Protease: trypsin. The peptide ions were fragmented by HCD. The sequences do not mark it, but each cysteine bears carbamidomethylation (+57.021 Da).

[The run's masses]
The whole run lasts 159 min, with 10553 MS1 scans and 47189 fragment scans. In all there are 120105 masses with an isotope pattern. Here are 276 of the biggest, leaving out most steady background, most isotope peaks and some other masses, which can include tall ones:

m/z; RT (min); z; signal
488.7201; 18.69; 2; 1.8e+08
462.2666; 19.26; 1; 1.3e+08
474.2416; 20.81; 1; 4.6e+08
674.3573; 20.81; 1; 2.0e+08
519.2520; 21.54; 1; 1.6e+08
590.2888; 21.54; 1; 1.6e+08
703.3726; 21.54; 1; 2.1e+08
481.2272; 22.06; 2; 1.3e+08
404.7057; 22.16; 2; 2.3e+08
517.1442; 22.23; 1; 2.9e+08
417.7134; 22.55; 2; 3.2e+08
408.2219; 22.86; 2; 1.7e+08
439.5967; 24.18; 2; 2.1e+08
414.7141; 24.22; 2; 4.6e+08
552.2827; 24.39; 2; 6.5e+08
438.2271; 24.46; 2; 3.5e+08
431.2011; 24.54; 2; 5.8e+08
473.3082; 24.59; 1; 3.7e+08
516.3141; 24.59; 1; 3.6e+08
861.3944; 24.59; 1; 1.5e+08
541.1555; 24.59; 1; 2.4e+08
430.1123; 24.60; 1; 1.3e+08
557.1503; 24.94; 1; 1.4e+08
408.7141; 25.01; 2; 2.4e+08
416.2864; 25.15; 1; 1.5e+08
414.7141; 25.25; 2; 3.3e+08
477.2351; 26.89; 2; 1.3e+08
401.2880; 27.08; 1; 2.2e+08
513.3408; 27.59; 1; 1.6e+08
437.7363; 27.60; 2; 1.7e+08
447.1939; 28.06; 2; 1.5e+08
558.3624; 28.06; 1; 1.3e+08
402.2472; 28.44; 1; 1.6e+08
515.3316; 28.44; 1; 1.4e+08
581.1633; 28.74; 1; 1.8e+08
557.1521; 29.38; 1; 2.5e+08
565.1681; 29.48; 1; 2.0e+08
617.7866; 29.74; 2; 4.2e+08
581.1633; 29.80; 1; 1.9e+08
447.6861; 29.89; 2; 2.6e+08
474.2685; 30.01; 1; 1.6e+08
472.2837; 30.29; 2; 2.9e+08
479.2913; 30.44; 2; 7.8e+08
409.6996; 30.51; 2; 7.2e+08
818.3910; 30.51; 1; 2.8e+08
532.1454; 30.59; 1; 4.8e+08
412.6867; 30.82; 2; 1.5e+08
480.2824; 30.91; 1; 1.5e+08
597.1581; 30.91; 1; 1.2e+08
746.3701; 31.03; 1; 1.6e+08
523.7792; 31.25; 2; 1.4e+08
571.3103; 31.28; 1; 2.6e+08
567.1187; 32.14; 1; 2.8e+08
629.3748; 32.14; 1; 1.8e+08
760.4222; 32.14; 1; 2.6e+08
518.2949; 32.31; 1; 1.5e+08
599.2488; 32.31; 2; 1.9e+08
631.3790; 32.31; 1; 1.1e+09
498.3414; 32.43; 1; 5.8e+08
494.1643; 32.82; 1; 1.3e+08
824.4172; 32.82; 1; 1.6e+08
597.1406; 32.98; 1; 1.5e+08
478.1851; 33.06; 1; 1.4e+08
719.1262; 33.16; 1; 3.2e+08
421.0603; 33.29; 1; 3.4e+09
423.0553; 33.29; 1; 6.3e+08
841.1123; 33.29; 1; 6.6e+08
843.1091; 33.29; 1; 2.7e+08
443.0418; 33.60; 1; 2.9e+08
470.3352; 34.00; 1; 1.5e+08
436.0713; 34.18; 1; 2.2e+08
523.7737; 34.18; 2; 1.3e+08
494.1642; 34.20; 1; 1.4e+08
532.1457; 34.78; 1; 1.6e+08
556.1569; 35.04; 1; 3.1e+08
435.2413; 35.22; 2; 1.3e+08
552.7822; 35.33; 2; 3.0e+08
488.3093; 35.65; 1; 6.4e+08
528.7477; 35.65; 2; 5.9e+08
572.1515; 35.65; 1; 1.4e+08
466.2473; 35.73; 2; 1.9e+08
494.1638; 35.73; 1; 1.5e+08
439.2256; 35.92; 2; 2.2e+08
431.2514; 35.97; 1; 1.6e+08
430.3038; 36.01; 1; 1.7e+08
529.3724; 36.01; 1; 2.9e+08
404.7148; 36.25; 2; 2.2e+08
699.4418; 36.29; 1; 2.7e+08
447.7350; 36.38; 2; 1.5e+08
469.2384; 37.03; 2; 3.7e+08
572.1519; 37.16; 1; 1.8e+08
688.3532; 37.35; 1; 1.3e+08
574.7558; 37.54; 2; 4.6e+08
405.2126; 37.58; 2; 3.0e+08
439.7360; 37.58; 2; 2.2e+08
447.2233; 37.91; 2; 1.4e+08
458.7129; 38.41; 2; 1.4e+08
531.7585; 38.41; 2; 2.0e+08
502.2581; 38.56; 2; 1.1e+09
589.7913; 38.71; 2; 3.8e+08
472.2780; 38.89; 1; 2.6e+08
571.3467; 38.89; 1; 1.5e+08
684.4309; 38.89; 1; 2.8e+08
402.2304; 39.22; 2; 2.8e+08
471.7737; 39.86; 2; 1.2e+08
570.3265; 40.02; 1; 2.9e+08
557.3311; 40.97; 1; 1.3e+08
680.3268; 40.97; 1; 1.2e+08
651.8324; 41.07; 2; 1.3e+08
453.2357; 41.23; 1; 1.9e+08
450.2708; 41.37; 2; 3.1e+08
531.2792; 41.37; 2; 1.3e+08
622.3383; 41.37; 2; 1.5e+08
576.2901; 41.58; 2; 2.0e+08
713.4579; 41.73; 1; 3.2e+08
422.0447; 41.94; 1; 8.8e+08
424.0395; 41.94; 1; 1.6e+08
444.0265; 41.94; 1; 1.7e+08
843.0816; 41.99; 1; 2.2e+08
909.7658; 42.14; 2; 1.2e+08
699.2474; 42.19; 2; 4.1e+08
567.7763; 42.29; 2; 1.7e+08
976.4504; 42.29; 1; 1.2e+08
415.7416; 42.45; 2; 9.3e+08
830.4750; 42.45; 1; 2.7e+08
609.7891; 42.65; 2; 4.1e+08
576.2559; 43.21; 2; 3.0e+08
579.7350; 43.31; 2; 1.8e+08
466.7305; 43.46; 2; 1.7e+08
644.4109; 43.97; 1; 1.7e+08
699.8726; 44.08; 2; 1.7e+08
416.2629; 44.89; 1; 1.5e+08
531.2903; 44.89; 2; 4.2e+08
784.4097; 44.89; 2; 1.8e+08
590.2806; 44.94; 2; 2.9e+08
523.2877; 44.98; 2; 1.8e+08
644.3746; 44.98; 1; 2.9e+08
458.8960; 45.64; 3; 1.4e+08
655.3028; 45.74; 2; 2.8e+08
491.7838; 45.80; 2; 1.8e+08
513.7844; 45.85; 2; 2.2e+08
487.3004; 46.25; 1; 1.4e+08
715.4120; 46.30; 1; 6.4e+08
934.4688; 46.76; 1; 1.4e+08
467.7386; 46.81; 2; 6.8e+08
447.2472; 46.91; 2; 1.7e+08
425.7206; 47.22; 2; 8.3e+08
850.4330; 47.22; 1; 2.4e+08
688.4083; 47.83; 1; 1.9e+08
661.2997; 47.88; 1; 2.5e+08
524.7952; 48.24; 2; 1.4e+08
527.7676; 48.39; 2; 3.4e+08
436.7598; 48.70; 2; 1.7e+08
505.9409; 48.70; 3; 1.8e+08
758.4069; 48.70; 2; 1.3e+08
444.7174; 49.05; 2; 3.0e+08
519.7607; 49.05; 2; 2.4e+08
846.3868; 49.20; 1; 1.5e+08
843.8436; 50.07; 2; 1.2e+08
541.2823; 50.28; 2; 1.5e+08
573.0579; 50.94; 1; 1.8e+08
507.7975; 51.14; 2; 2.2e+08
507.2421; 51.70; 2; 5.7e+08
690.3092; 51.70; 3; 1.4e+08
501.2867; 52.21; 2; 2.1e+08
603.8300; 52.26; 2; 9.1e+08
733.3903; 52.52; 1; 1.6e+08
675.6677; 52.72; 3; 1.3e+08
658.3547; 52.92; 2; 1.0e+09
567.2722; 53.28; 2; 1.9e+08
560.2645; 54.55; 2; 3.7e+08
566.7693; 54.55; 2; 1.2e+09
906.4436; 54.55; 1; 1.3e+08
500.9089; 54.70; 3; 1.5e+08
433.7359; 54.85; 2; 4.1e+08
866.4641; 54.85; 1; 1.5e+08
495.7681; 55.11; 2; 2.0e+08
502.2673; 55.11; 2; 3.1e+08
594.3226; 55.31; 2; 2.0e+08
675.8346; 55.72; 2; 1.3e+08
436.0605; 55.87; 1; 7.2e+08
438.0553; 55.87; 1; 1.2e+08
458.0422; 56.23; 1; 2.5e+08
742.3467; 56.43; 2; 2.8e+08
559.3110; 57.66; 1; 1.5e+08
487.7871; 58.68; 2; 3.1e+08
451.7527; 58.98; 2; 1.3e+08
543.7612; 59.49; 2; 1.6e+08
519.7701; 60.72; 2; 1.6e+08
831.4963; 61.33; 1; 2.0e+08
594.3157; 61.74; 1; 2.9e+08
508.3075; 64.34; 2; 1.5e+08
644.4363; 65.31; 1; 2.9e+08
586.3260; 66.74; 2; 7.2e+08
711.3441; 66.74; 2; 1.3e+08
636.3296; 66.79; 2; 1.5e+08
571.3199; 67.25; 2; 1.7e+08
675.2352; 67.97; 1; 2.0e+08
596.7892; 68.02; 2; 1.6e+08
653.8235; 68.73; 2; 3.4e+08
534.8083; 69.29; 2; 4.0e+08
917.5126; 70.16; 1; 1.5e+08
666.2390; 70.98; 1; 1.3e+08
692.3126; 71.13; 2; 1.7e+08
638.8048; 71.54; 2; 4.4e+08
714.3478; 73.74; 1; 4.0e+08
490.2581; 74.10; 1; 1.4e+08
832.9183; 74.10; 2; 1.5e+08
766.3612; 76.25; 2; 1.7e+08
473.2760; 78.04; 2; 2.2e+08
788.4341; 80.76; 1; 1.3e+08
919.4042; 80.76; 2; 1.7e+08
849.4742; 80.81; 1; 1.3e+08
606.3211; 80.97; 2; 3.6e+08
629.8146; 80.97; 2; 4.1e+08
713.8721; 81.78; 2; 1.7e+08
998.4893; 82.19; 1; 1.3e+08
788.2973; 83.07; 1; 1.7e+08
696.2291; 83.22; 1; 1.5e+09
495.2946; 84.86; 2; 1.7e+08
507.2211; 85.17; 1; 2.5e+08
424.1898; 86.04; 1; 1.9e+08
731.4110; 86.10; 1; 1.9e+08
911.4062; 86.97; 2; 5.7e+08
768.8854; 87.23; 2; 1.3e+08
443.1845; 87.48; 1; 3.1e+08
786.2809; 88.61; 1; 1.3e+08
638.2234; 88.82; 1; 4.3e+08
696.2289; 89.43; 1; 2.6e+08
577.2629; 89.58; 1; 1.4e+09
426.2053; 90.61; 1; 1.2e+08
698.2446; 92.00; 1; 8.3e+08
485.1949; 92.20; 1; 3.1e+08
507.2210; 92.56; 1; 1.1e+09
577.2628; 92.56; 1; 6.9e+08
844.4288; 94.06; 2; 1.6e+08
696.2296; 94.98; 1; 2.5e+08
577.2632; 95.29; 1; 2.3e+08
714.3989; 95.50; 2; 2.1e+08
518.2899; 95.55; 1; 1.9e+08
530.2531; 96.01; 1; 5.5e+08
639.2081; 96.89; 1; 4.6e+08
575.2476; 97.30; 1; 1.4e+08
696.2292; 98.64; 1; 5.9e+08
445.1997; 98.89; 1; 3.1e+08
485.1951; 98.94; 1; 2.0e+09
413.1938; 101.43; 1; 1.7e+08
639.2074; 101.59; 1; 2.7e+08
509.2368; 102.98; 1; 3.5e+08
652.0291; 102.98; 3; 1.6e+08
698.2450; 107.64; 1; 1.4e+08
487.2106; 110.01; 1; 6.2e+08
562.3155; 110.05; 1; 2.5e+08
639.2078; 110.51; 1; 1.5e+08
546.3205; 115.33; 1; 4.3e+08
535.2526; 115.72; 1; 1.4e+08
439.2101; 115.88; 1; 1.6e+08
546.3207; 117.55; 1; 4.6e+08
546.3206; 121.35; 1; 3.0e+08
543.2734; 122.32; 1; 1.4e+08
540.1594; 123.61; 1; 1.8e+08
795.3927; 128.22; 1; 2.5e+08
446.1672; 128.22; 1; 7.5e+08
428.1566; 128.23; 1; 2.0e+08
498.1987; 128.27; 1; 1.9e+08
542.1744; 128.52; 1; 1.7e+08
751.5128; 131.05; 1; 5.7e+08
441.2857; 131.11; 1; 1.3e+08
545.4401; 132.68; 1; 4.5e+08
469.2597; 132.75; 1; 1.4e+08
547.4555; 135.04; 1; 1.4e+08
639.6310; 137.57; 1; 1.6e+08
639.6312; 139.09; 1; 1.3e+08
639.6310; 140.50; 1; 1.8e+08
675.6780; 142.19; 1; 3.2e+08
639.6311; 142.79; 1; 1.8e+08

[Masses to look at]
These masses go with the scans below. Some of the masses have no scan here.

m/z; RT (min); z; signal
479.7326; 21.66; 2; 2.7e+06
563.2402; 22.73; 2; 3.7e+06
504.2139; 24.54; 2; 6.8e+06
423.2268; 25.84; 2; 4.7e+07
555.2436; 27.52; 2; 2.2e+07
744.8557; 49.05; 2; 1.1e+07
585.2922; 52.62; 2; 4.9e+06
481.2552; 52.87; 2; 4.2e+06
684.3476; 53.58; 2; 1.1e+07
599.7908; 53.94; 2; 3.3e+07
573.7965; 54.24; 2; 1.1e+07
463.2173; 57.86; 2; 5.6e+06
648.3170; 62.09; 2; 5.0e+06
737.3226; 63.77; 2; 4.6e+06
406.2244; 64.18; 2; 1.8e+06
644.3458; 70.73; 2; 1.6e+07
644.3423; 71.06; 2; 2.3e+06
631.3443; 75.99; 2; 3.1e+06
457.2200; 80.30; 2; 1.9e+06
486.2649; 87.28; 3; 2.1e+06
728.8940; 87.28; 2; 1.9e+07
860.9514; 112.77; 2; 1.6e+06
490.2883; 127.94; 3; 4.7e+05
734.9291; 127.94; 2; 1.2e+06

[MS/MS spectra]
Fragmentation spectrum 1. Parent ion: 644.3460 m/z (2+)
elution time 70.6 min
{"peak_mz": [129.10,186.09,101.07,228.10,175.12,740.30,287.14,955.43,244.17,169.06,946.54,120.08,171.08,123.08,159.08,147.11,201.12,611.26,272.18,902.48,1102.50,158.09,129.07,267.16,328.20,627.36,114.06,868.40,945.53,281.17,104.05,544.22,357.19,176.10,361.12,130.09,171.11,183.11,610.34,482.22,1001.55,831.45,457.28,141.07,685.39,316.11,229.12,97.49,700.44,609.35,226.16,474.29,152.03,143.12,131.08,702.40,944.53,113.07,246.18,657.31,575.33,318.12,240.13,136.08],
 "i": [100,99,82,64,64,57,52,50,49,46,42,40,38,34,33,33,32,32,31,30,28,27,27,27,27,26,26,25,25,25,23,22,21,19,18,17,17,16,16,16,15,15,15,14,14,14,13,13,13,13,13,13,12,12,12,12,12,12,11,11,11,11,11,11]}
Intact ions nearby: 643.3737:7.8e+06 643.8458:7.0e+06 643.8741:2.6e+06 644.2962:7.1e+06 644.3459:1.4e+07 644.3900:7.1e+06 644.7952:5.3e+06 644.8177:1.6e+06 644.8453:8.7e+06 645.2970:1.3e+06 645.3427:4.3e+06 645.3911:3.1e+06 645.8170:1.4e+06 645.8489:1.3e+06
Best hit: not identified

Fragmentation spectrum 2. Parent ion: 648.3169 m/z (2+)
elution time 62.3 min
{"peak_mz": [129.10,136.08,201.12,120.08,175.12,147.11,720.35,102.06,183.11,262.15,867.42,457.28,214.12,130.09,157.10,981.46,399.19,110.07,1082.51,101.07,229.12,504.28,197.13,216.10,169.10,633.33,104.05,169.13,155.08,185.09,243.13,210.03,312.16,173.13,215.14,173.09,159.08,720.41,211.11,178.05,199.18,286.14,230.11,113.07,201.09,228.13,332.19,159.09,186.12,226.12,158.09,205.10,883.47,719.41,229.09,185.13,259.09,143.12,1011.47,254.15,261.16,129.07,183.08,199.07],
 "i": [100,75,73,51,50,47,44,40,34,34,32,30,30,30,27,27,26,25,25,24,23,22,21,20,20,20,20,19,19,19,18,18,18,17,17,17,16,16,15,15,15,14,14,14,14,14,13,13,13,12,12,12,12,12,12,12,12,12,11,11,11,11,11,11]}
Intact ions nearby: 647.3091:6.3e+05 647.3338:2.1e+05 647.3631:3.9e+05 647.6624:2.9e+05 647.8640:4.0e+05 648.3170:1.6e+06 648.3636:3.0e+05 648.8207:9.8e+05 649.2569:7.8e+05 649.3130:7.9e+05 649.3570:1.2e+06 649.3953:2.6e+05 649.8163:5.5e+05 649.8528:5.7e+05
Best hit: VNTNFSELESR (0.99)
Assignments: Imm-E = 102.06, Imm-F = 120.08, y1-NH3+ = 158.09, y1+ = 175.12, a2+ = 186.12, b2+ = 214.12, y2+ = 262.15, y4+ = 504.28, y5+ = 633.33, y6+ = 720.35, y7+ = 867.42, y8+ = 981.46, y9+ = 1082.51

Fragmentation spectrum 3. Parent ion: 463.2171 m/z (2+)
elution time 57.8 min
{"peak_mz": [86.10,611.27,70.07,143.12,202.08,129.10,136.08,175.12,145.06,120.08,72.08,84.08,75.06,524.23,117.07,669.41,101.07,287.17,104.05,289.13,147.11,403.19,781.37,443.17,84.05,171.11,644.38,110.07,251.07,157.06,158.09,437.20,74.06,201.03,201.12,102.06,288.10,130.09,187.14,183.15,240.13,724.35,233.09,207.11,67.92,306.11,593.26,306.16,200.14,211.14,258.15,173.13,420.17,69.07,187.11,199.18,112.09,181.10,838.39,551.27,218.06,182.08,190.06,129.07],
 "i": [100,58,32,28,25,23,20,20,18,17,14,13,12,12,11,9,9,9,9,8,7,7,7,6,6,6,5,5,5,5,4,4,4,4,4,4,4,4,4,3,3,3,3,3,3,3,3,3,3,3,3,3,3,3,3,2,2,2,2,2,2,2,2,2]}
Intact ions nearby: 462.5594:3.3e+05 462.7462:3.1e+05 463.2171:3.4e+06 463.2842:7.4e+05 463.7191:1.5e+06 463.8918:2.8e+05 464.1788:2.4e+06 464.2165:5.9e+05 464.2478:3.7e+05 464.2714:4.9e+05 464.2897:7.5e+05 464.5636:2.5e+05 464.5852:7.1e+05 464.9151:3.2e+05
Best hit: SGGIASM[Oxidation]MR (0.95)
Assignments: Imm-L/I = 86.10, Imm-M = 104.05, Imm-R-NH3 = 112.09, a2+ = 117.07, int GI-CO = 143.12, b2+ = 145.06, y1-NH3+ = 158.09, int GI = 171.11, y1+ = 175.12, b3+ = 202.08, int ASM[Oxidation]-H2O = 288.10, y2-NH3+ = 289.13, int ASM[Oxidation] = 306.11, y2+ = 306.16, y5-H2O+ = 593.26, y5+ = 611.27, y6+ = 724.35, y7+ = 781.37, y8+ = 838.39

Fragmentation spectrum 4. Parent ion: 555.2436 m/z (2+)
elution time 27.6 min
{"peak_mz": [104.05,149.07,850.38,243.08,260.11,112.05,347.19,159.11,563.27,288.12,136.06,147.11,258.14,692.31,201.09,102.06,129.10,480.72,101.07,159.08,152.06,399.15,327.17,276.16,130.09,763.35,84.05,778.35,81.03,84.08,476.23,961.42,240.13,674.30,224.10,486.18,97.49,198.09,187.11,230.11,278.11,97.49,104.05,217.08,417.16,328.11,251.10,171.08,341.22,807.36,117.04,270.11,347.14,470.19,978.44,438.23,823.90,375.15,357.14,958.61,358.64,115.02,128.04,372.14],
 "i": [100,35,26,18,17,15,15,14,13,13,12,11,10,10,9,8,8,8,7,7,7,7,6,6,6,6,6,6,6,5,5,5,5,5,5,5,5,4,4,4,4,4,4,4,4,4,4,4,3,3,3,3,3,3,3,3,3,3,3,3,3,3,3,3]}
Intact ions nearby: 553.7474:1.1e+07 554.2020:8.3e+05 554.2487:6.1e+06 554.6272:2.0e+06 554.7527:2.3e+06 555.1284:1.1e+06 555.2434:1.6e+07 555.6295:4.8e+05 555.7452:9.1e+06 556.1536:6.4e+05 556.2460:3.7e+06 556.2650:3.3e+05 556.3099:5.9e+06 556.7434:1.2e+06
Best hit: MQSGE[Methyl]SEAEK (0.25)
Assignments: Imm-E-H2O = 84.05, Imm-K-NH3 = 84.08, Imm-Q = 101.07, Imm-E = 102.06, Imm-M = 104.05, y1-H2O+ = 129.10, y1-NH3+ = 130.09, y1+ = 147.11, int GE[Methyl] = 201.09, int SE = 217.08, b2-NH3+ = 243.08, y2-H2O+ = 258.14, b2+ = 260.11, int SGE[Methyl]-H2O = 270.11, y2+ = 276.16, int SGE[Methyl] = 288.12, b3+ = 347.14, y3+ = 347.19, int SGE[Methyl]S = 375.15, int GE[Methyl]SE = 417.16, y4+ = 476.23, y9-H2O++ = 480.72, y5+ = 563.27, y7+ = 763.35, y8+ = 850.38, y9-NH3+ = 961.42, y9+ = 978.44

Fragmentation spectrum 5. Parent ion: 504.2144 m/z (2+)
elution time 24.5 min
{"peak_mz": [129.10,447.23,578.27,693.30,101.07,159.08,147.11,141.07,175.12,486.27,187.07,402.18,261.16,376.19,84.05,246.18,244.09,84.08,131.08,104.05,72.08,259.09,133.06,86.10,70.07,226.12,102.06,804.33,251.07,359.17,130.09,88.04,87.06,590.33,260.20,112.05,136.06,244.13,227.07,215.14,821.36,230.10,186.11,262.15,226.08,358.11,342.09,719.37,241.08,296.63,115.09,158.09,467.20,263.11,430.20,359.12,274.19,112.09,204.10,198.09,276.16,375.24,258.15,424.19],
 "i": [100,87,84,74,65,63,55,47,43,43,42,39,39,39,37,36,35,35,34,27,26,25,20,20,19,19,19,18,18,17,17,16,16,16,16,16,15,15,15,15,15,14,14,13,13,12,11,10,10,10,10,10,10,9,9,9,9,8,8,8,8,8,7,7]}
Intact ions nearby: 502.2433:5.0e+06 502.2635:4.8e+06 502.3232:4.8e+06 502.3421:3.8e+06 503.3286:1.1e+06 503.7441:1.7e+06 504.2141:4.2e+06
Best hit: ADQDMANSR (0.99)
Assignments: Imm-Q-NH3 = 84.05, Imm-N = 87.06, Imm-D = 88.04, Imm-Q = 101.07, Imm-M = 104.05, Imm-R-NH3 = 112.09, y1-NH3+ = 158.09, a2+ = 159.08, y1+ = 175.12, b2+ = 187.07, y2+ = 262.15, int DQD = 359.12, y3-NH3+ = 359.17, y3+ = 376.19, y7-H2O++ = 402.18, y4-NH3+ = 430.20, y4+ = 447.23, y5+ = 578.27, y6+ = 693.30, y7-NH3+ = 804.33, y7+ = 821.36

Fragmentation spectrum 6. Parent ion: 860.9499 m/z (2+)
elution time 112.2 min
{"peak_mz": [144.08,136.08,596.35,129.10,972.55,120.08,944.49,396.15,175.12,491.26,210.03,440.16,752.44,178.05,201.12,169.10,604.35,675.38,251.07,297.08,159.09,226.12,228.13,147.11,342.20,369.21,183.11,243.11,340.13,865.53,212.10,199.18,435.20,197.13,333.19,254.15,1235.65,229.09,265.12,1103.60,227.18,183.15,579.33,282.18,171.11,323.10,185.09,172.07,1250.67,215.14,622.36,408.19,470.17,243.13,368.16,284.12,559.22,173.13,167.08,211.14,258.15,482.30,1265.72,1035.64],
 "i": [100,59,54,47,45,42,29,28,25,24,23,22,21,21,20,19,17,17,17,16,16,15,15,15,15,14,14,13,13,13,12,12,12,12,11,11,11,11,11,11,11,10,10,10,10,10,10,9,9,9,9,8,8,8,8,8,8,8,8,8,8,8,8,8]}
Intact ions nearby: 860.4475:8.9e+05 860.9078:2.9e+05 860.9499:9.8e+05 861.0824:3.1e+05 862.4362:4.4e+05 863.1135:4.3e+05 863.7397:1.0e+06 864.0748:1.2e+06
Best hit: LNNGAFMPSIALGTWK isolated at M+1 (0.80); else LNN[Deamidated]GAFMPSIALGTWK (0.20)
Assignments for the first candidate: Imm-F = 120.08, y1-H2O+ = 129.10, y1+ = 147.11, Imm-W = 159.09, b2+ = 228.13, y2+ = 333.19, y4+ = 491.26, y5+ = 604.35, y6+ = 675.38, y9+ = 972.55, y10+ = 1103.60, y11+ = 1250.67

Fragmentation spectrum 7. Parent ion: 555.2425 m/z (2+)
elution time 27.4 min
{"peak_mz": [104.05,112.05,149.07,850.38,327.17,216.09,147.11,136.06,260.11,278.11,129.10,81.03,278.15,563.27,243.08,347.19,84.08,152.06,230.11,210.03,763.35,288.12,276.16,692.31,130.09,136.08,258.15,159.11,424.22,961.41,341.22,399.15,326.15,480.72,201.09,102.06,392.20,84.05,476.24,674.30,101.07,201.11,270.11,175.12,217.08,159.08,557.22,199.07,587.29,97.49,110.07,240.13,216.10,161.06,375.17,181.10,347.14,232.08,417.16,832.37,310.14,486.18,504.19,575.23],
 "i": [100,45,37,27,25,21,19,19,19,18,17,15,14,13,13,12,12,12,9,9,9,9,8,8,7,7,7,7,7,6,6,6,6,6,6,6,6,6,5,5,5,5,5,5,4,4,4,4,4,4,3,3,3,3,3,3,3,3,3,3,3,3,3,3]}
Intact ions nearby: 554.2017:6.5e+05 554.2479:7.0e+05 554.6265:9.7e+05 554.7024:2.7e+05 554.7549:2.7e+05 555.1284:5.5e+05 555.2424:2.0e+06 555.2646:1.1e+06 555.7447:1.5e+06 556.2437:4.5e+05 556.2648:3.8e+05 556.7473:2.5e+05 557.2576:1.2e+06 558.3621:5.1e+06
Best hit: no confident match

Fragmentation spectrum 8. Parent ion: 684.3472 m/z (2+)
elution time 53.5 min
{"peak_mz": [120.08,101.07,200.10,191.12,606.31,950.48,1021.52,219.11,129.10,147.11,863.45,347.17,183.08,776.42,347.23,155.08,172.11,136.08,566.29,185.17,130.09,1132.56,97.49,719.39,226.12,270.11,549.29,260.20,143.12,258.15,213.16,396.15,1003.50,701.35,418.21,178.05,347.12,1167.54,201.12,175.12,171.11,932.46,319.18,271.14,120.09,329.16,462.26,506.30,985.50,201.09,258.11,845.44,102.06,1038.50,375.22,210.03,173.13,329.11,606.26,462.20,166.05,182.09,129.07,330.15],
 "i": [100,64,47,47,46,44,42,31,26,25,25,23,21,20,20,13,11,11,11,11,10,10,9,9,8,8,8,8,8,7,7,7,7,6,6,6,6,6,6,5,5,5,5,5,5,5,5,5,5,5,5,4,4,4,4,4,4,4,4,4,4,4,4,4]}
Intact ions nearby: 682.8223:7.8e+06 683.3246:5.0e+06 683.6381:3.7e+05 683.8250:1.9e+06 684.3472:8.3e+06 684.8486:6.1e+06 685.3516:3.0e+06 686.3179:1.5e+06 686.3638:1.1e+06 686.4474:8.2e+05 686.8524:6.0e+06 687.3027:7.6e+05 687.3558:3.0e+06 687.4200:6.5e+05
Best hit: FAQASSGIGSDSLK (0.99)
Assignments: Imm-Q = 101.07, Imm-F = 120.08, y1-H2O+ = 129.10, y1-NH3+ = 130.09, int GI-CO = 143.12, y1+ = 147.11, int GI = 171.11, int AQ-CO = 172.11, int SL-CO = 173.13, a2+ = 191.12, int AQ = 200.10, int SL = 201.12, b2+ = 219.11, int SGI = 258.15, y2+ = 260.20, int AQA = 271.14, a3+ = 319.18, b3-H2O+ = 329.16, b3-NH3+ = 330.15, int GSDS = 347.12, b3+ = 347.17, y3+ = 347.23, b4+ = 418.21, y4+ = 462.26, y5+ = 549.29, y12-H2O++ = 566.29, y6+ = 606.31, y7+ = 719.39, y8+ = 776.42, y9-H2O+ = 845.44, y9+ = 863.45, y10-H2O+ = 932.46, y10+ = 950.48, y11-H2O+ = 1003.50, y11+ = 1021.52, y12-NH3+ = 1132.56

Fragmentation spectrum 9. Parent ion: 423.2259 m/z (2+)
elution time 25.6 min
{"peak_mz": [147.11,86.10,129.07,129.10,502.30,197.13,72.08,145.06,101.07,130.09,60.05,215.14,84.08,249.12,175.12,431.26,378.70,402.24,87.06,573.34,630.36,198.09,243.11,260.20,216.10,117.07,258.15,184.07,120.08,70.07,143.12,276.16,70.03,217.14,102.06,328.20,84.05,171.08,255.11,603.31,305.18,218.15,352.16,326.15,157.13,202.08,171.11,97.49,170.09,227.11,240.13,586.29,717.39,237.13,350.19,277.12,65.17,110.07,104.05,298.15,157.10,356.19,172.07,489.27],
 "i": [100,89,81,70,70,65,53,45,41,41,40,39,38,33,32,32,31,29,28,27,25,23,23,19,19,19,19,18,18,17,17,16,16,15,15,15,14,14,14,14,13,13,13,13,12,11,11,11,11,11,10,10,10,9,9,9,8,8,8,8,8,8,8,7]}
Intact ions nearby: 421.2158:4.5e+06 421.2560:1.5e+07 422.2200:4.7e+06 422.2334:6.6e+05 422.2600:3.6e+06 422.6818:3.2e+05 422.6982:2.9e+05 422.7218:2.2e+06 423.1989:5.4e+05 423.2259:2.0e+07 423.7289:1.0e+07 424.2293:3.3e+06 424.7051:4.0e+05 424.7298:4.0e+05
Best hit: AGSGAAGNLK (0.90)
Assignments: Imm-S = 60.05, Imm-K-NH3 = 84.08, Imm-L/I = 86.10, Imm-N = 87.06, a2+ = 101.07, int GS-CO = 117.07, b2+ = 129.07, y1-H2O+ = 129.10, y1-NH3+ = 130.09, int GS = 145.06, y1+ = 147.11, int GN = 172.07, int GSG-H2O = 184.07, b3-H2O+ = 198.09, int GSG = 202.08, b3+ = 216.10, int AGN = 243.11, b4-H2O+ = 255.11, y2+ = 260.20, b5-H2O+ = 326.15, y8-H2O++ = 350.19, int AGNL = 356.19, y9-H2O++ = 378.70, y4+ = 431.26, y5+ = 502.30, y6+ = 573.34, y7+ = 630.36, y8+ = 717.39

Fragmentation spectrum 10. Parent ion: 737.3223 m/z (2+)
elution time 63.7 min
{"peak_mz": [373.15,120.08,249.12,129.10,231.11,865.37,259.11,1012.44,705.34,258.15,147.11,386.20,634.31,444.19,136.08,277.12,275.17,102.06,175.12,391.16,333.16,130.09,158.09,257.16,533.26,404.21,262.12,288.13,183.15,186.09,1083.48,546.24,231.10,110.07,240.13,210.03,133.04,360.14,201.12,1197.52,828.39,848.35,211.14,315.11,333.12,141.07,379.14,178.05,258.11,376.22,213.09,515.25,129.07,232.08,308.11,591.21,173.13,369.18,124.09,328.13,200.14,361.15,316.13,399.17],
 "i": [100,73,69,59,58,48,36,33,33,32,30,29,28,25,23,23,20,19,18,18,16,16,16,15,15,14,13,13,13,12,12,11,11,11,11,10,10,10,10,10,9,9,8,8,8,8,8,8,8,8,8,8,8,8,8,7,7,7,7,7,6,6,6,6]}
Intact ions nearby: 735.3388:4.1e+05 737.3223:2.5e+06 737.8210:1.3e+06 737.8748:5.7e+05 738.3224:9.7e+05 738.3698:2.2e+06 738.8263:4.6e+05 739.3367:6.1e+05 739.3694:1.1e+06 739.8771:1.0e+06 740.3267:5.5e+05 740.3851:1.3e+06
Best hit: EFNAFCATEEQK (0.99)
Assignments: a1+ = 102.06, Imm-F = 120.08, y1-H2O+ = 129.10, y1-NH3+ = 130.09, Imm-C(cam) = 133.04, y1+ = 147.11, int NA-CO = 158.09, int NA = 186.09, int TE-H2O = 213.09, int TE = 231.10, int CA = 232.08, a2+ = 249.12, y2-H2O+ = 257.16, int EQ = 258.11, y2-NH3+ = 258.15, b2-H2O+ = 259.11, int FN = 262.12, y2+ = 275.17, b2+ = 277.12, int FC = 308.11, int CAT-H2O = 315.11, int CAT = 333.12, int FNA = 333.16, int TEE = 360.14, b3-H2O+ = 373.15, int AFC = 379.14, y3-H2O+ = 386.20, b3+ = 391.16, y3+ = 404.21, b4-H2O+ = 444.19, y4-H2O+ = 515.25, y4+ = 533.26, y5+ = 634.31, y6+ = 705.34, y7-NH3+ = 848.35, y7+ = 865.37, y8+ = 1012.44, y9+ = 1083.48, y10+ = 1197.52

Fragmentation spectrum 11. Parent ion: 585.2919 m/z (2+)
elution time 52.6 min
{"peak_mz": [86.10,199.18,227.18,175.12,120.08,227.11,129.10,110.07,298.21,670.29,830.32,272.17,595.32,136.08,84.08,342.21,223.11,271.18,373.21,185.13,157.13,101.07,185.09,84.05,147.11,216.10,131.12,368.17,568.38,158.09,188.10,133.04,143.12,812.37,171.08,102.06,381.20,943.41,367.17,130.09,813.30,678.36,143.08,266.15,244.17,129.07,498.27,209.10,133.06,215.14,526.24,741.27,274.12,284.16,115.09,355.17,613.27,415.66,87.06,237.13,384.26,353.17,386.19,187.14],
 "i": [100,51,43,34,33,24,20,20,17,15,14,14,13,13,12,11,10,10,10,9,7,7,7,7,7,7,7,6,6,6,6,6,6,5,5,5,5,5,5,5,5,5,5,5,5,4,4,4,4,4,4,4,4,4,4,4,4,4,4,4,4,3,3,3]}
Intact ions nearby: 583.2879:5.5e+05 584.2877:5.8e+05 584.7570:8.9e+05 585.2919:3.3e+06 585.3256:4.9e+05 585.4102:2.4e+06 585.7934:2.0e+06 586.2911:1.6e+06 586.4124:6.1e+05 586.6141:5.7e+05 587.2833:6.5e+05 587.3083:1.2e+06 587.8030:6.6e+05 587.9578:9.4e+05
Best hit: LLICGSGNGAHA (0.99)
Assignments: Imm-L/I = 86.10, Imm-N = 87.06, int GA-CO = 101.07, Imm-H = 110.07, int GA = 129.07, Imm-C(cam) = 133.04, a2+ = 199.18, y2-H2O+ = 209.10, y2+ = 227.11, b2+ = 227.18, int IC = 274.12, y4+ = 355.17, y9++ = 415.66, y6+ = 526.24, y7+ = 613.27, y8+ = 670.29, y9-NH3+ = 813.30, y9+ = 830.32, y10+ = 943.41

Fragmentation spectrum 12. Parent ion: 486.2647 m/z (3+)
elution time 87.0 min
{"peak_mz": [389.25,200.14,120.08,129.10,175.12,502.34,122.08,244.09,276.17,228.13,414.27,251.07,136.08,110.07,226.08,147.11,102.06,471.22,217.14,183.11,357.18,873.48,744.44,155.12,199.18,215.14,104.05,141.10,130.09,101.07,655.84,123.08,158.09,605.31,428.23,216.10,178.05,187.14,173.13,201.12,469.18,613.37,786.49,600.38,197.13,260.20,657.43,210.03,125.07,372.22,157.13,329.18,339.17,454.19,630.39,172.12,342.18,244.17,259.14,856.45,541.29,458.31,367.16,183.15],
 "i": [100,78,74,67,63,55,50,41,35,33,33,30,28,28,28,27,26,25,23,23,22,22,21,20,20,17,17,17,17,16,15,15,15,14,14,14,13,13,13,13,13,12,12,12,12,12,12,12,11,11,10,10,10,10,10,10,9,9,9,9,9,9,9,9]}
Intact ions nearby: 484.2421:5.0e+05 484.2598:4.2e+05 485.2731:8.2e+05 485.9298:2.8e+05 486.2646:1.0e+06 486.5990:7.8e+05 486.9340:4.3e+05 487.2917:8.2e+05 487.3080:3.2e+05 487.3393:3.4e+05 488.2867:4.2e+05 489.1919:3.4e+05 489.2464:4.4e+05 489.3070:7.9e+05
Best hit: NINEIENQILTR (0.99)
Assignments: Imm-Q = 101.07, Imm-E = 102.06, y1-NH3+ = 158.09, y1+ = 175.12, a2+ = 200.14, b2+ = 228.13, y2-NH3+ = 259.14, y2+ = 276.17, int INE-H2O = 339.17, b3+ = 342.18, int INE = 357.18, y3-NH3+ = 372.22, y3+ = 389.25, y7-H2O++ = 428.23, b4-NH3+ = 454.19, b4+ = 471.22, y4+ = 502.34, y5-NH3+ = 613.37, y5+ = 630.39, y6+ = 744.44, y7-NH3+ = 856.45, y7+ = 873.48

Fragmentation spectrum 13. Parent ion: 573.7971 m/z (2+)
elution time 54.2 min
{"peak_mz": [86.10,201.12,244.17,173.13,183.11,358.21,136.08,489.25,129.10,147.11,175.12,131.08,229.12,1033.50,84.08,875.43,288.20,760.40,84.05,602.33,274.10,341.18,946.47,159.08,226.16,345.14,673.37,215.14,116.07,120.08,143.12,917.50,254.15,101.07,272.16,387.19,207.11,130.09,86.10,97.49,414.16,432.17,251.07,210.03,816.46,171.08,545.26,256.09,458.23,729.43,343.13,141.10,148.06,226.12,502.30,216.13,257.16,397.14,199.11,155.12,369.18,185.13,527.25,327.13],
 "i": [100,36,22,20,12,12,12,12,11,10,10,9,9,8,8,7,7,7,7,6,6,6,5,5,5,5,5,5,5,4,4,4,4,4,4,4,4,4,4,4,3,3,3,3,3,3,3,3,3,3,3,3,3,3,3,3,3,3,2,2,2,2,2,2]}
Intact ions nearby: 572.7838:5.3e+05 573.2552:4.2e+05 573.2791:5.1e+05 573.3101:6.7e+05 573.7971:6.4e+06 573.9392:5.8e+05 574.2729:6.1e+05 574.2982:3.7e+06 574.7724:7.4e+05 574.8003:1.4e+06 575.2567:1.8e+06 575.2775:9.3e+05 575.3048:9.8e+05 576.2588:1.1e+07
Best hit: ISADSAIMNPK (0.99)
Assignments: Imm-K-NH3 = 84.08, Imm-L/I = 86.10, y1-H2O+ = 129.10, y1-NH3+ = 130.09, int SA-CO = 131.08, y1+ = 147.11, int SA = 159.08, a2+ = 173.13, b2-H2O+ = 183.11, int AI = 185.13, b2+ = 201.12, y2-H2O+ = 226.16, y2+ = 244.17, b3-H2O+ = 254.15, int SAD-H2O = 256.09, b3+ = 272.16, int SAD = 274.10, y3-NH3+ = 341.18, int ADSA = 345.14, y3+ = 358.21, b4-H2O+ = 369.18, b4+ = 387.19, y4+ = 489.25, b6-H2O+ = 527.25, b6+ = 545.26, y5+ = 602.33, y6+ = 673.37, y7+ = 760.40, y8+ = 875.43, y9+ = 946.47, y10+ = 1033.50

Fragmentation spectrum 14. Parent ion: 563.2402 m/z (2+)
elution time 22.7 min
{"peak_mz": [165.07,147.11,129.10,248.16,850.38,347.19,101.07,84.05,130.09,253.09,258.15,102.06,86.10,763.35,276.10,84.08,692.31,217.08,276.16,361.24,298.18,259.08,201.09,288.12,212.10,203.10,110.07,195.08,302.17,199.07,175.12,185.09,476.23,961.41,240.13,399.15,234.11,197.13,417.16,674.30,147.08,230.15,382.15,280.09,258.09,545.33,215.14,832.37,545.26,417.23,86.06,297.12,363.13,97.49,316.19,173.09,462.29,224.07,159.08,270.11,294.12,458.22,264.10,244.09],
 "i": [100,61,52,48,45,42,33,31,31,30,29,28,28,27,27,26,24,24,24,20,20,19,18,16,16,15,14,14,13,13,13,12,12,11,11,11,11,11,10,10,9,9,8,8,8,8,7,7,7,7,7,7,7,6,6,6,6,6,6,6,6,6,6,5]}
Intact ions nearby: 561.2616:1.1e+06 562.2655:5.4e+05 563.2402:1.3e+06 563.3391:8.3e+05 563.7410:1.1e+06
Best hit: M[Oxidation]QSGE[Methyl]SEAEK (0.35)
Assignments: Imm-E-H2O = 84.05, Imm-K-NH3 = 84.08, Imm-Q = 101.07, Imm-E = 102.06, y1-H2O+ = 129.10, y1-NH3+ = 130.09, y1+ = 147.11, b2-CH4SO+ = 212.10, b2-H2O+ = 258.09, y2-H2O+ = 258.15, b2-NH3+ = 259.08, int SGE[Methyl]-H2O = 270.11, b2+ = 276.10, y2+ = 276.16, int SGE[Methyl] = 288.12, y3+ = 347.19, b3+ = 363.13, int GE[Methyl]SE = 417.16, y4-H2O+ = 458.22, y4+ = 476.23, y5-H2O+ = 545.26, y7+ = 763.35, y8-H2O+ = 832.37, y8+ = 850.38, y9-NH3+ = 961.41

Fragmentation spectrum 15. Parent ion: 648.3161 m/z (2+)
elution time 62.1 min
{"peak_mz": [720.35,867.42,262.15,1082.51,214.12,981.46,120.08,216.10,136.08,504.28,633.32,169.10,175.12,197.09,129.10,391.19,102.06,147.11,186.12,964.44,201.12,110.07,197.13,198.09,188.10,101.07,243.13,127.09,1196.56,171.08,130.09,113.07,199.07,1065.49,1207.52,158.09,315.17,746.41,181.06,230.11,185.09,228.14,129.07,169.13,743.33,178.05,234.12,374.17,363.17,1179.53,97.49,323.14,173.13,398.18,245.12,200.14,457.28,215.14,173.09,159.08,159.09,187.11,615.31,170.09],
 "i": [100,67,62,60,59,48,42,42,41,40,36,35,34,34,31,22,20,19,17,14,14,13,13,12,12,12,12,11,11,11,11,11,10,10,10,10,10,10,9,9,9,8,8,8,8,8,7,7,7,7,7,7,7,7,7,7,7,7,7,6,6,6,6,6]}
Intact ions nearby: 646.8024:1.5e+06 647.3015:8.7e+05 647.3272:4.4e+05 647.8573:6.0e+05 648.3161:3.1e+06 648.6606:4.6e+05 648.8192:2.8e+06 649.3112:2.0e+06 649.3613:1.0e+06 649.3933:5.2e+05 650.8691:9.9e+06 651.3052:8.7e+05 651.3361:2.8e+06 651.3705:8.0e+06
The same precursor as scan 2 and at about the same time. Recurring here: scan 2's y1+, y2+, y4+, y5+, y6+, y7+, y8+ and y9+.
Best hit: VNTNFSELESR (0.99)
Assignments: Imm-E = 102.06, Imm-F = 120.08, y1-NH3+ = 158.09, y1+ = 175.12, a2+ = 186.12, int NT-CO = 188.10, b2-NH3+ = 197.09, int NT-H2O = 198.09, b2+ = 214.12, int EL-CO = 215.14, int NT = 216.10, int EL = 243.13, y2-NH3+ = 245.12, y2+ = 262.15, b3+ = 315.17, int TNF = 363.17, y3-NH3+ = 374.17, y3+ = 391.19, y4+ = 504.28, y5-H2O+ = 615.31, y5+ = 633.32, y6+ = 720.35, y7+ = 867.42, y8-NH3+ = 964.44, y8+ = 981.46, y9-NH3+ = 1065.49, y9+ = 1082.51, y10-NH3+ = 1179.53, y10+ = 1196.56

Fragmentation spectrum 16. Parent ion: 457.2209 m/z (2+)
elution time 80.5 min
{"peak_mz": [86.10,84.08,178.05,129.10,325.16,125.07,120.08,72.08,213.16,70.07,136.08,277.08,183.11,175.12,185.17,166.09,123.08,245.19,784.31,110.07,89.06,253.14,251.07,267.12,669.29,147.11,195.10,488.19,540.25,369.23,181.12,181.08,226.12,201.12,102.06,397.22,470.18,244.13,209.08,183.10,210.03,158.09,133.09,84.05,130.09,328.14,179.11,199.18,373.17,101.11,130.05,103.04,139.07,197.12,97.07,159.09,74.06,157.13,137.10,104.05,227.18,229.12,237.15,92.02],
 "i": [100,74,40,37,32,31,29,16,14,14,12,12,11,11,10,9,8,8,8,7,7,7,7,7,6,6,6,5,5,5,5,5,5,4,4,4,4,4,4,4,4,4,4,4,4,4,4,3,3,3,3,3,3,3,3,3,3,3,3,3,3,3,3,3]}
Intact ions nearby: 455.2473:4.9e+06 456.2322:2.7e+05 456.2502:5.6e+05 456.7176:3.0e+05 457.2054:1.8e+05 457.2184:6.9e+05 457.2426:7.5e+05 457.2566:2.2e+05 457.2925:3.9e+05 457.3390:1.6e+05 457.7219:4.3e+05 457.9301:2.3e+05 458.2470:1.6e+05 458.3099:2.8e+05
Best hit: KDEFSMR isolated at M+1 (0.55)
Assignments: Imm-E-H2O = 84.05, Imm-K-NH3 = 84.08, a1+ = 101.11, Imm-E = 102.06, Imm-M = 104.05, Imm-F = 120.08, y1-NH3+ = 158.09, y1+ = 175.12, b2-H2O+ = 226.12, b2+ = 244.13, b3+ = 373.17, y4+ = 540.25, y5+ = 669.29, y6+ = 784.31

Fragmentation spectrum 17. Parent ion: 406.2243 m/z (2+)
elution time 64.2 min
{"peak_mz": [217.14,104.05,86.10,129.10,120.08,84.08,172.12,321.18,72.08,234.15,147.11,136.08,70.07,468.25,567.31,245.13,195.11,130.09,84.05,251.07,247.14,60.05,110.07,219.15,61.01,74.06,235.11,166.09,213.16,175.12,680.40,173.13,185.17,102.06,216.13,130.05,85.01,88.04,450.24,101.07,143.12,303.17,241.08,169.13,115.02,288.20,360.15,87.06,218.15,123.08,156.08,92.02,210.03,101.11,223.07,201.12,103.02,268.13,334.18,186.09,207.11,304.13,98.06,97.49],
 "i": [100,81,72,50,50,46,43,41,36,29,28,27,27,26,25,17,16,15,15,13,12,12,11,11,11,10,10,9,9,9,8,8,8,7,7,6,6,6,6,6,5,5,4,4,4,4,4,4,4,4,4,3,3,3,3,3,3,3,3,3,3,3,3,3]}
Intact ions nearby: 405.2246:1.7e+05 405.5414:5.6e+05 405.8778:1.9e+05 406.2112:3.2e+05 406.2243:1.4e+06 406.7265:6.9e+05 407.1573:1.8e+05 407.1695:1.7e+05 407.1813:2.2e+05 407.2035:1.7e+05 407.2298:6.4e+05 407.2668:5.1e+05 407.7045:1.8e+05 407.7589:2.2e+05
Best hit: MLVFSSK (0.90); else MLVSFSK (0.05)
Assignments for the first candidate: Imm-S = 60.05, Imm-V = 72.08, Imm-K-NH3 = 84.08, Imm-L/I = 86.10, Imm-K = 101.11, Imm-M = 104.05, Imm-F = 120.08, y1-H2O+ = 129.10, y1-NH3+ = 130.09, y1+ = 147.11, int LV-CO = 185.17, int FS-CO = 207.11, int LV = 213.16, y2-H2O+ = 216.13, a2+ = 217.14, int VF-CO = 219.15, y2+ = 234.15, int FS = 235.11, b2+ = 245.13, int VF = 247.14, y3-H2O+ = 303.17, y3+ = 321.18, int VFS = 334.18, y4-H2O+ = 450.24, y4+ = 468.25, y5+ = 567.31, y6+ = 680.40

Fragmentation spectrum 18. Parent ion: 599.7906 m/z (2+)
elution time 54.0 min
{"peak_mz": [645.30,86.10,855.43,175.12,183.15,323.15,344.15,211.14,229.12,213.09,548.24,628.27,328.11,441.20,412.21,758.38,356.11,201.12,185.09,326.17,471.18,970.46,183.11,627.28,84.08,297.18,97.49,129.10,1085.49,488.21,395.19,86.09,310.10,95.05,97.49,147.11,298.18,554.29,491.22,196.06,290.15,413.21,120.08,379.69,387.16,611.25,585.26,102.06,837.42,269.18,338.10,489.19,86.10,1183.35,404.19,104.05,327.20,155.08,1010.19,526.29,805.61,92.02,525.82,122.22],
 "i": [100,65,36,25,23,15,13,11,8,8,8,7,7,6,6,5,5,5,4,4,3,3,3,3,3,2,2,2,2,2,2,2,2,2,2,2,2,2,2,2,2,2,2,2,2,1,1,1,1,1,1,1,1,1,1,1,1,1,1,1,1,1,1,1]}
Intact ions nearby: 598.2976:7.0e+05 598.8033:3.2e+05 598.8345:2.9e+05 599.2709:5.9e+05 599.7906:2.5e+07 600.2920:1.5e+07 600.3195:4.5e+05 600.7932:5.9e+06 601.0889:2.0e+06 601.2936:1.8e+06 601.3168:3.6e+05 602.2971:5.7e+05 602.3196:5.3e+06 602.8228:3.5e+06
Best hit: IDDPLPGSNDR (0.99)
Assignments: Imm-L/I = 86.10, int PG = 155.08, y1+ = 175.12, int PL-CO = 183.15, int DP-CO = 185.09, a2+ = 201.12, int PL = 211.14, int DP = 213.09, b2+ = 229.12, y2+ = 290.15, y6++ = 323.15, int DPL = 326.17, int DDP = 328.11, b3+ = 344.15, y7++ = 379.69, y3-NH3+ = 387.16, y3+ = 404.19, a4+ = 413.21, b4+ = 441.20, int PGSND = 471.18, y4+ = 491.22, a5+ = 526.29, y5+ = 548.24, b5+ = 554.29, y6-H2O+ = 627.28, y6-NH3+ = 628.27, y6+ = 645.30, y7+ = 758.38, y8-H2O+ = 837.42, y8+ = 855.43, y9+ = 970.46, y10+ = 1085.49

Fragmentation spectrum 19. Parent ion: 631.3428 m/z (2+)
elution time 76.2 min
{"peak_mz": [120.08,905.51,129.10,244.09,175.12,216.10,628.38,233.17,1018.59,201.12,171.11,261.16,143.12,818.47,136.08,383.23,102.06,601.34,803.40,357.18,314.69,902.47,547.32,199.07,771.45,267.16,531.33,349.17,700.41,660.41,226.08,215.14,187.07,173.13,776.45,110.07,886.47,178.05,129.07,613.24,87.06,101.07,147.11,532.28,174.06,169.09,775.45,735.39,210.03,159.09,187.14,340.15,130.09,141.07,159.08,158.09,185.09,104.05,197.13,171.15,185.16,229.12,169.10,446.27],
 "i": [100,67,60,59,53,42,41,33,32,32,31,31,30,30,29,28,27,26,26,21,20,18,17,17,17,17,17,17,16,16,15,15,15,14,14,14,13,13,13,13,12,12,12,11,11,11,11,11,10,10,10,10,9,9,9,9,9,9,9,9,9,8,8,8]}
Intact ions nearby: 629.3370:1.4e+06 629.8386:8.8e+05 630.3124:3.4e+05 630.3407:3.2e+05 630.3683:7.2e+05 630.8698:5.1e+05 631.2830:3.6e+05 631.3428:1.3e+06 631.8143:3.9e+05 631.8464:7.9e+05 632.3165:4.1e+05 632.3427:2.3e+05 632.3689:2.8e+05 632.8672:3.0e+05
Best hit: NELSGTLTGLTR (0.99)
Assignments: a1+ = 87.06, Imm-E = 102.06, y1-NH3+ = 158.09, y1+ = 175.12, a2+ = 216.10, b2-H2O+ = 226.08, b2+ = 244.09, b3-NH3+ = 340.15, b3+ = 357.18, y4+ = 446.27, y5+ = 547.32, y6+ = 660.41, y8+ = 818.47, y9+ = 905.51, y10+ = 1018.59

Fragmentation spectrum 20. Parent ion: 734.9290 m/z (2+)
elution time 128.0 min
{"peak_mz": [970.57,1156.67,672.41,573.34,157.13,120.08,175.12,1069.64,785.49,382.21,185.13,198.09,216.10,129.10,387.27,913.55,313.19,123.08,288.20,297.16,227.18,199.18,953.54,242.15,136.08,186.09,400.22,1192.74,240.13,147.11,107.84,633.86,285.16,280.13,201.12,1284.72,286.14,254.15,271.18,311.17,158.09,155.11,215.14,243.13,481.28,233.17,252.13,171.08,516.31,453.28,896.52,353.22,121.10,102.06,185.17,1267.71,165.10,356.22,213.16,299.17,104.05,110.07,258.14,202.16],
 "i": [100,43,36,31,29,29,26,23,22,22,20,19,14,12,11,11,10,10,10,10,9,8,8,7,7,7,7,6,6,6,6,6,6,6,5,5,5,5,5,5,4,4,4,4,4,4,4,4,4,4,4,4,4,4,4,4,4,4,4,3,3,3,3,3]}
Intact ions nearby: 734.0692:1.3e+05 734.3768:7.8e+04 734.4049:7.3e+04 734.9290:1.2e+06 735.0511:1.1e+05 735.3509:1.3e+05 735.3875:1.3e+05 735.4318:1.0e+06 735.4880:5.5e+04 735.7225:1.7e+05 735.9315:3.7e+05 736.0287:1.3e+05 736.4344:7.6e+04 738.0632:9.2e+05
Best hit: ALQSVGQIVGEVLR (0.99)
Assignments: Imm-E = 102.06, a2+ = 157.13, y1-NH3+ = 158.09, y1+ = 175.12, b2+ = 185.13, int IV-CO = 185.17, int GQ = 186.09, int QS-H2O = 198.09, int IV = 213.16, int QS = 216.10, int LQ = 242.15, y2-NH3+ = 271.18, int VGQ = 285.16, int VGE = 286.14, y2+ = 288.20, int GQI = 299.17, b3+ = 313.19, b4-H2O+ = 382.21, y3+ = 387.27, b4+ = 400.22, b5-H2O+ = 481.28, y4+ = 516.31, y5+ = 573.34, y12-H2O++ = 633.86, y6+ = 672.41, y7+ = 785.49, b9+ = 896.52, y8+ = 913.55, b10+ = 953.54, y9+ = 970.57, y10+ = 1069.64, y11+ = 1156.67, y12-NH3+ = 1267.71, y12+ = 1284.72

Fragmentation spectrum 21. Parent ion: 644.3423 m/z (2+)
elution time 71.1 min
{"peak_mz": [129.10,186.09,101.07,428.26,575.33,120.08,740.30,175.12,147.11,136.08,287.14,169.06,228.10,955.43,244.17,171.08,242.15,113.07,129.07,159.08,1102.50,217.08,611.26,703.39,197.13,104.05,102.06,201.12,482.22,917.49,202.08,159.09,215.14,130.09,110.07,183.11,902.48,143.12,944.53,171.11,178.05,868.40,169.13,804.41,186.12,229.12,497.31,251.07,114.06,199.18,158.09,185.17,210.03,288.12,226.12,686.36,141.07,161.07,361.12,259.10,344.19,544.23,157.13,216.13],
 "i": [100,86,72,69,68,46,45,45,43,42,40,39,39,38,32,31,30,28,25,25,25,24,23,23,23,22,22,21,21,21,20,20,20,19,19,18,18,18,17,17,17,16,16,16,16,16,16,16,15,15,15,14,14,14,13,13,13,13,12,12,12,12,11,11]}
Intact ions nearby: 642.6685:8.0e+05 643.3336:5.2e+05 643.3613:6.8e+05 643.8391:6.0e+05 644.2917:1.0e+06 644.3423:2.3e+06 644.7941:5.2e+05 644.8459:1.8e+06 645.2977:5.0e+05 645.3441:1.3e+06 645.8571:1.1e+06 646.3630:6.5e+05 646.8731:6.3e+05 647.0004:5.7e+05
Best hit: unknown

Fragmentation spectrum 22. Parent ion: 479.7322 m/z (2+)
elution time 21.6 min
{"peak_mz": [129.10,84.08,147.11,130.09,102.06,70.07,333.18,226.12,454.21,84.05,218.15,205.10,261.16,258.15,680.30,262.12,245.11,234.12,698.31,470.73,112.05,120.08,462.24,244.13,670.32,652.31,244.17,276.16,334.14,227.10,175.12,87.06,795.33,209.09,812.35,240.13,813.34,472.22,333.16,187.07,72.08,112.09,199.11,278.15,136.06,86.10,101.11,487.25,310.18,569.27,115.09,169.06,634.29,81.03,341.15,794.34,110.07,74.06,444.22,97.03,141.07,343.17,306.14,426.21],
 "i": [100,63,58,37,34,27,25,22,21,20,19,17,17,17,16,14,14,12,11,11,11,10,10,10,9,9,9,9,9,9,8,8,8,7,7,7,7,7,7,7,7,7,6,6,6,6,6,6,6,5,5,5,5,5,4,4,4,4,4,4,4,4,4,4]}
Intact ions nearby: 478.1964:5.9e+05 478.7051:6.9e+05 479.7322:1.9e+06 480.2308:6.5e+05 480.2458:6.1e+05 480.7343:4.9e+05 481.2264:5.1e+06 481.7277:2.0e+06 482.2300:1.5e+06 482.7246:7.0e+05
Best hit: EGERPENK (0.65)
Assignments: Imm-P = 70.07, Imm-E-H2O = 84.05, Imm-K-NH3 = 84.08, Imm-N = 87.06, Imm-K = 101.11, a1+ = 102.06, Imm-R-NH3 = 112.09, y1-H2O+ = 129.10, y1-NH3+ = 130.09, y1+ = 147.11, b2-H2O+ = 169.06, b2+ = 187.07, y4++ = 244.13, y2+ = 261.16, b6-NH3++ = 341.15, int GER = 343.17, a4+ = 444.22, b4-H2O+ = 454.21, prec-H2O++ = 470.73, b4+ = 472.22, y4+ = 487.25, b5+ = 569.27, a6+ = 670.32, b6-H2O+ = 680.30, b6+ = 698.31, b7-H2O+ = 794.34, b7-NH3+ = 795.33, b7+ = 812.35

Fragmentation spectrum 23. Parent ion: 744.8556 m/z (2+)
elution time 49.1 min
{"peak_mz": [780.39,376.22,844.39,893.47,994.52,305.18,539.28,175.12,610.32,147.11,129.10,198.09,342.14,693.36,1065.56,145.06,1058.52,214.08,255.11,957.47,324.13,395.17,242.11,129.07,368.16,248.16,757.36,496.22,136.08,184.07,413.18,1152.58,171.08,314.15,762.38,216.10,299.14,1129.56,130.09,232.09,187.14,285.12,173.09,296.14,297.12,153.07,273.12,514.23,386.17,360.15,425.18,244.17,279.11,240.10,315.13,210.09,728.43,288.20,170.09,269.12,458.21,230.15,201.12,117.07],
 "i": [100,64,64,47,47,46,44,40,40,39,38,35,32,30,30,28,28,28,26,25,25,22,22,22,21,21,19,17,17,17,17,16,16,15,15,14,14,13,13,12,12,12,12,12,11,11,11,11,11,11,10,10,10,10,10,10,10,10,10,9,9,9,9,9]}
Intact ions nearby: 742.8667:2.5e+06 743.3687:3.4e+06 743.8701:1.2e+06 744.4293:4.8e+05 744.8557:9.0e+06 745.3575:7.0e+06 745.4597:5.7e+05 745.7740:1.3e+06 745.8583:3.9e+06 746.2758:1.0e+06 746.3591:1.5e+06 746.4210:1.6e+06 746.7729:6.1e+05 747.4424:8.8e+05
Best hit: AGSGSATLSM[Oxidation]AYAGTK (0.99)
Assignments: int GS-CO = 117.07, b2+ = 129.07, y1-H2O+ = 129.10, y1-NH3+ = 130.09, Imm-Y = 136.08, int GS = 145.06, y1+ = 147.11, int AT = 173.09, b3-H2O+ = 198.09, int LS = 201.12, int SGS-H2O = 214.08, b3+ = 216.10, y2-H2O+ = 230.15, int SGS = 232.09, y2+ = 248.16, b4-H2O+ = 255.11, b4+ = 273.12, y3+ = 305.18, b5-H2O+ = 342.14, b5+ = 360.15, y4+ = 376.22, b6-H2O+ = 413.18, b7-H2O+ = 514.23, y5+ = 539.28, y6+ = 610.32, y7-CH4SO+ = 693.36, y7+ = 757.36, y8-CH4SO+ = 780.39, y8+ = 844.39, y9-CH4SO+ = 893.47, y9+ = 957.47, y10-CH4SO+ = 994.52, y10+ = 1058.52, y11-CH4SO+ = 1065.56, y11+ = 1129.56, y12-CH4SO+ = 1152.58

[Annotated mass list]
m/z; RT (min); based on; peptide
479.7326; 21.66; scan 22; EGERPENK (uncertain)
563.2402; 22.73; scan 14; M[Oxidation]QSGE[Methyl]SEAEK (only a guess)
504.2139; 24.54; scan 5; ADQDMANSR
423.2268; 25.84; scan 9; AGSGAAGNLK
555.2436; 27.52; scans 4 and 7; MQSGE[Methyl]SEAEK (only a guess)
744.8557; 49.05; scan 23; AGSGSATLSM[Oxidation]AYAGTK
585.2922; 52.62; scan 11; LLICGSGNGAHA
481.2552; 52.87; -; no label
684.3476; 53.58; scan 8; FAQASSGIGSDSLK
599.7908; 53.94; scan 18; IDDPLPGSNDR
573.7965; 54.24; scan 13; ISADSAIMNPK
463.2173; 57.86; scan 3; SGGIASM[Oxidation]MR
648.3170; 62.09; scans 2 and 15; VNTNFSELESR
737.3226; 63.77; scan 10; EFNAFCATEEQK
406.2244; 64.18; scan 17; MLVFSSK
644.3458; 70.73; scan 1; no label
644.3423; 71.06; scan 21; no label
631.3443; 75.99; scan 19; NELSGTLTGLTR
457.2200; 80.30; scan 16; KDEFSMR isolated at M+1 (uncertain)
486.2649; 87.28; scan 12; NINEIENQILTR
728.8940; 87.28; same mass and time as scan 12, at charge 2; NINEIENQILTR
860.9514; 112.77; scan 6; LNNGAFMPSIALGTWK isolated at M+1 (uncertain)
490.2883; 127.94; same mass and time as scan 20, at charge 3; ALQSVGQIVGEVLR
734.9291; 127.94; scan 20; ALQSVGQIVGEVLR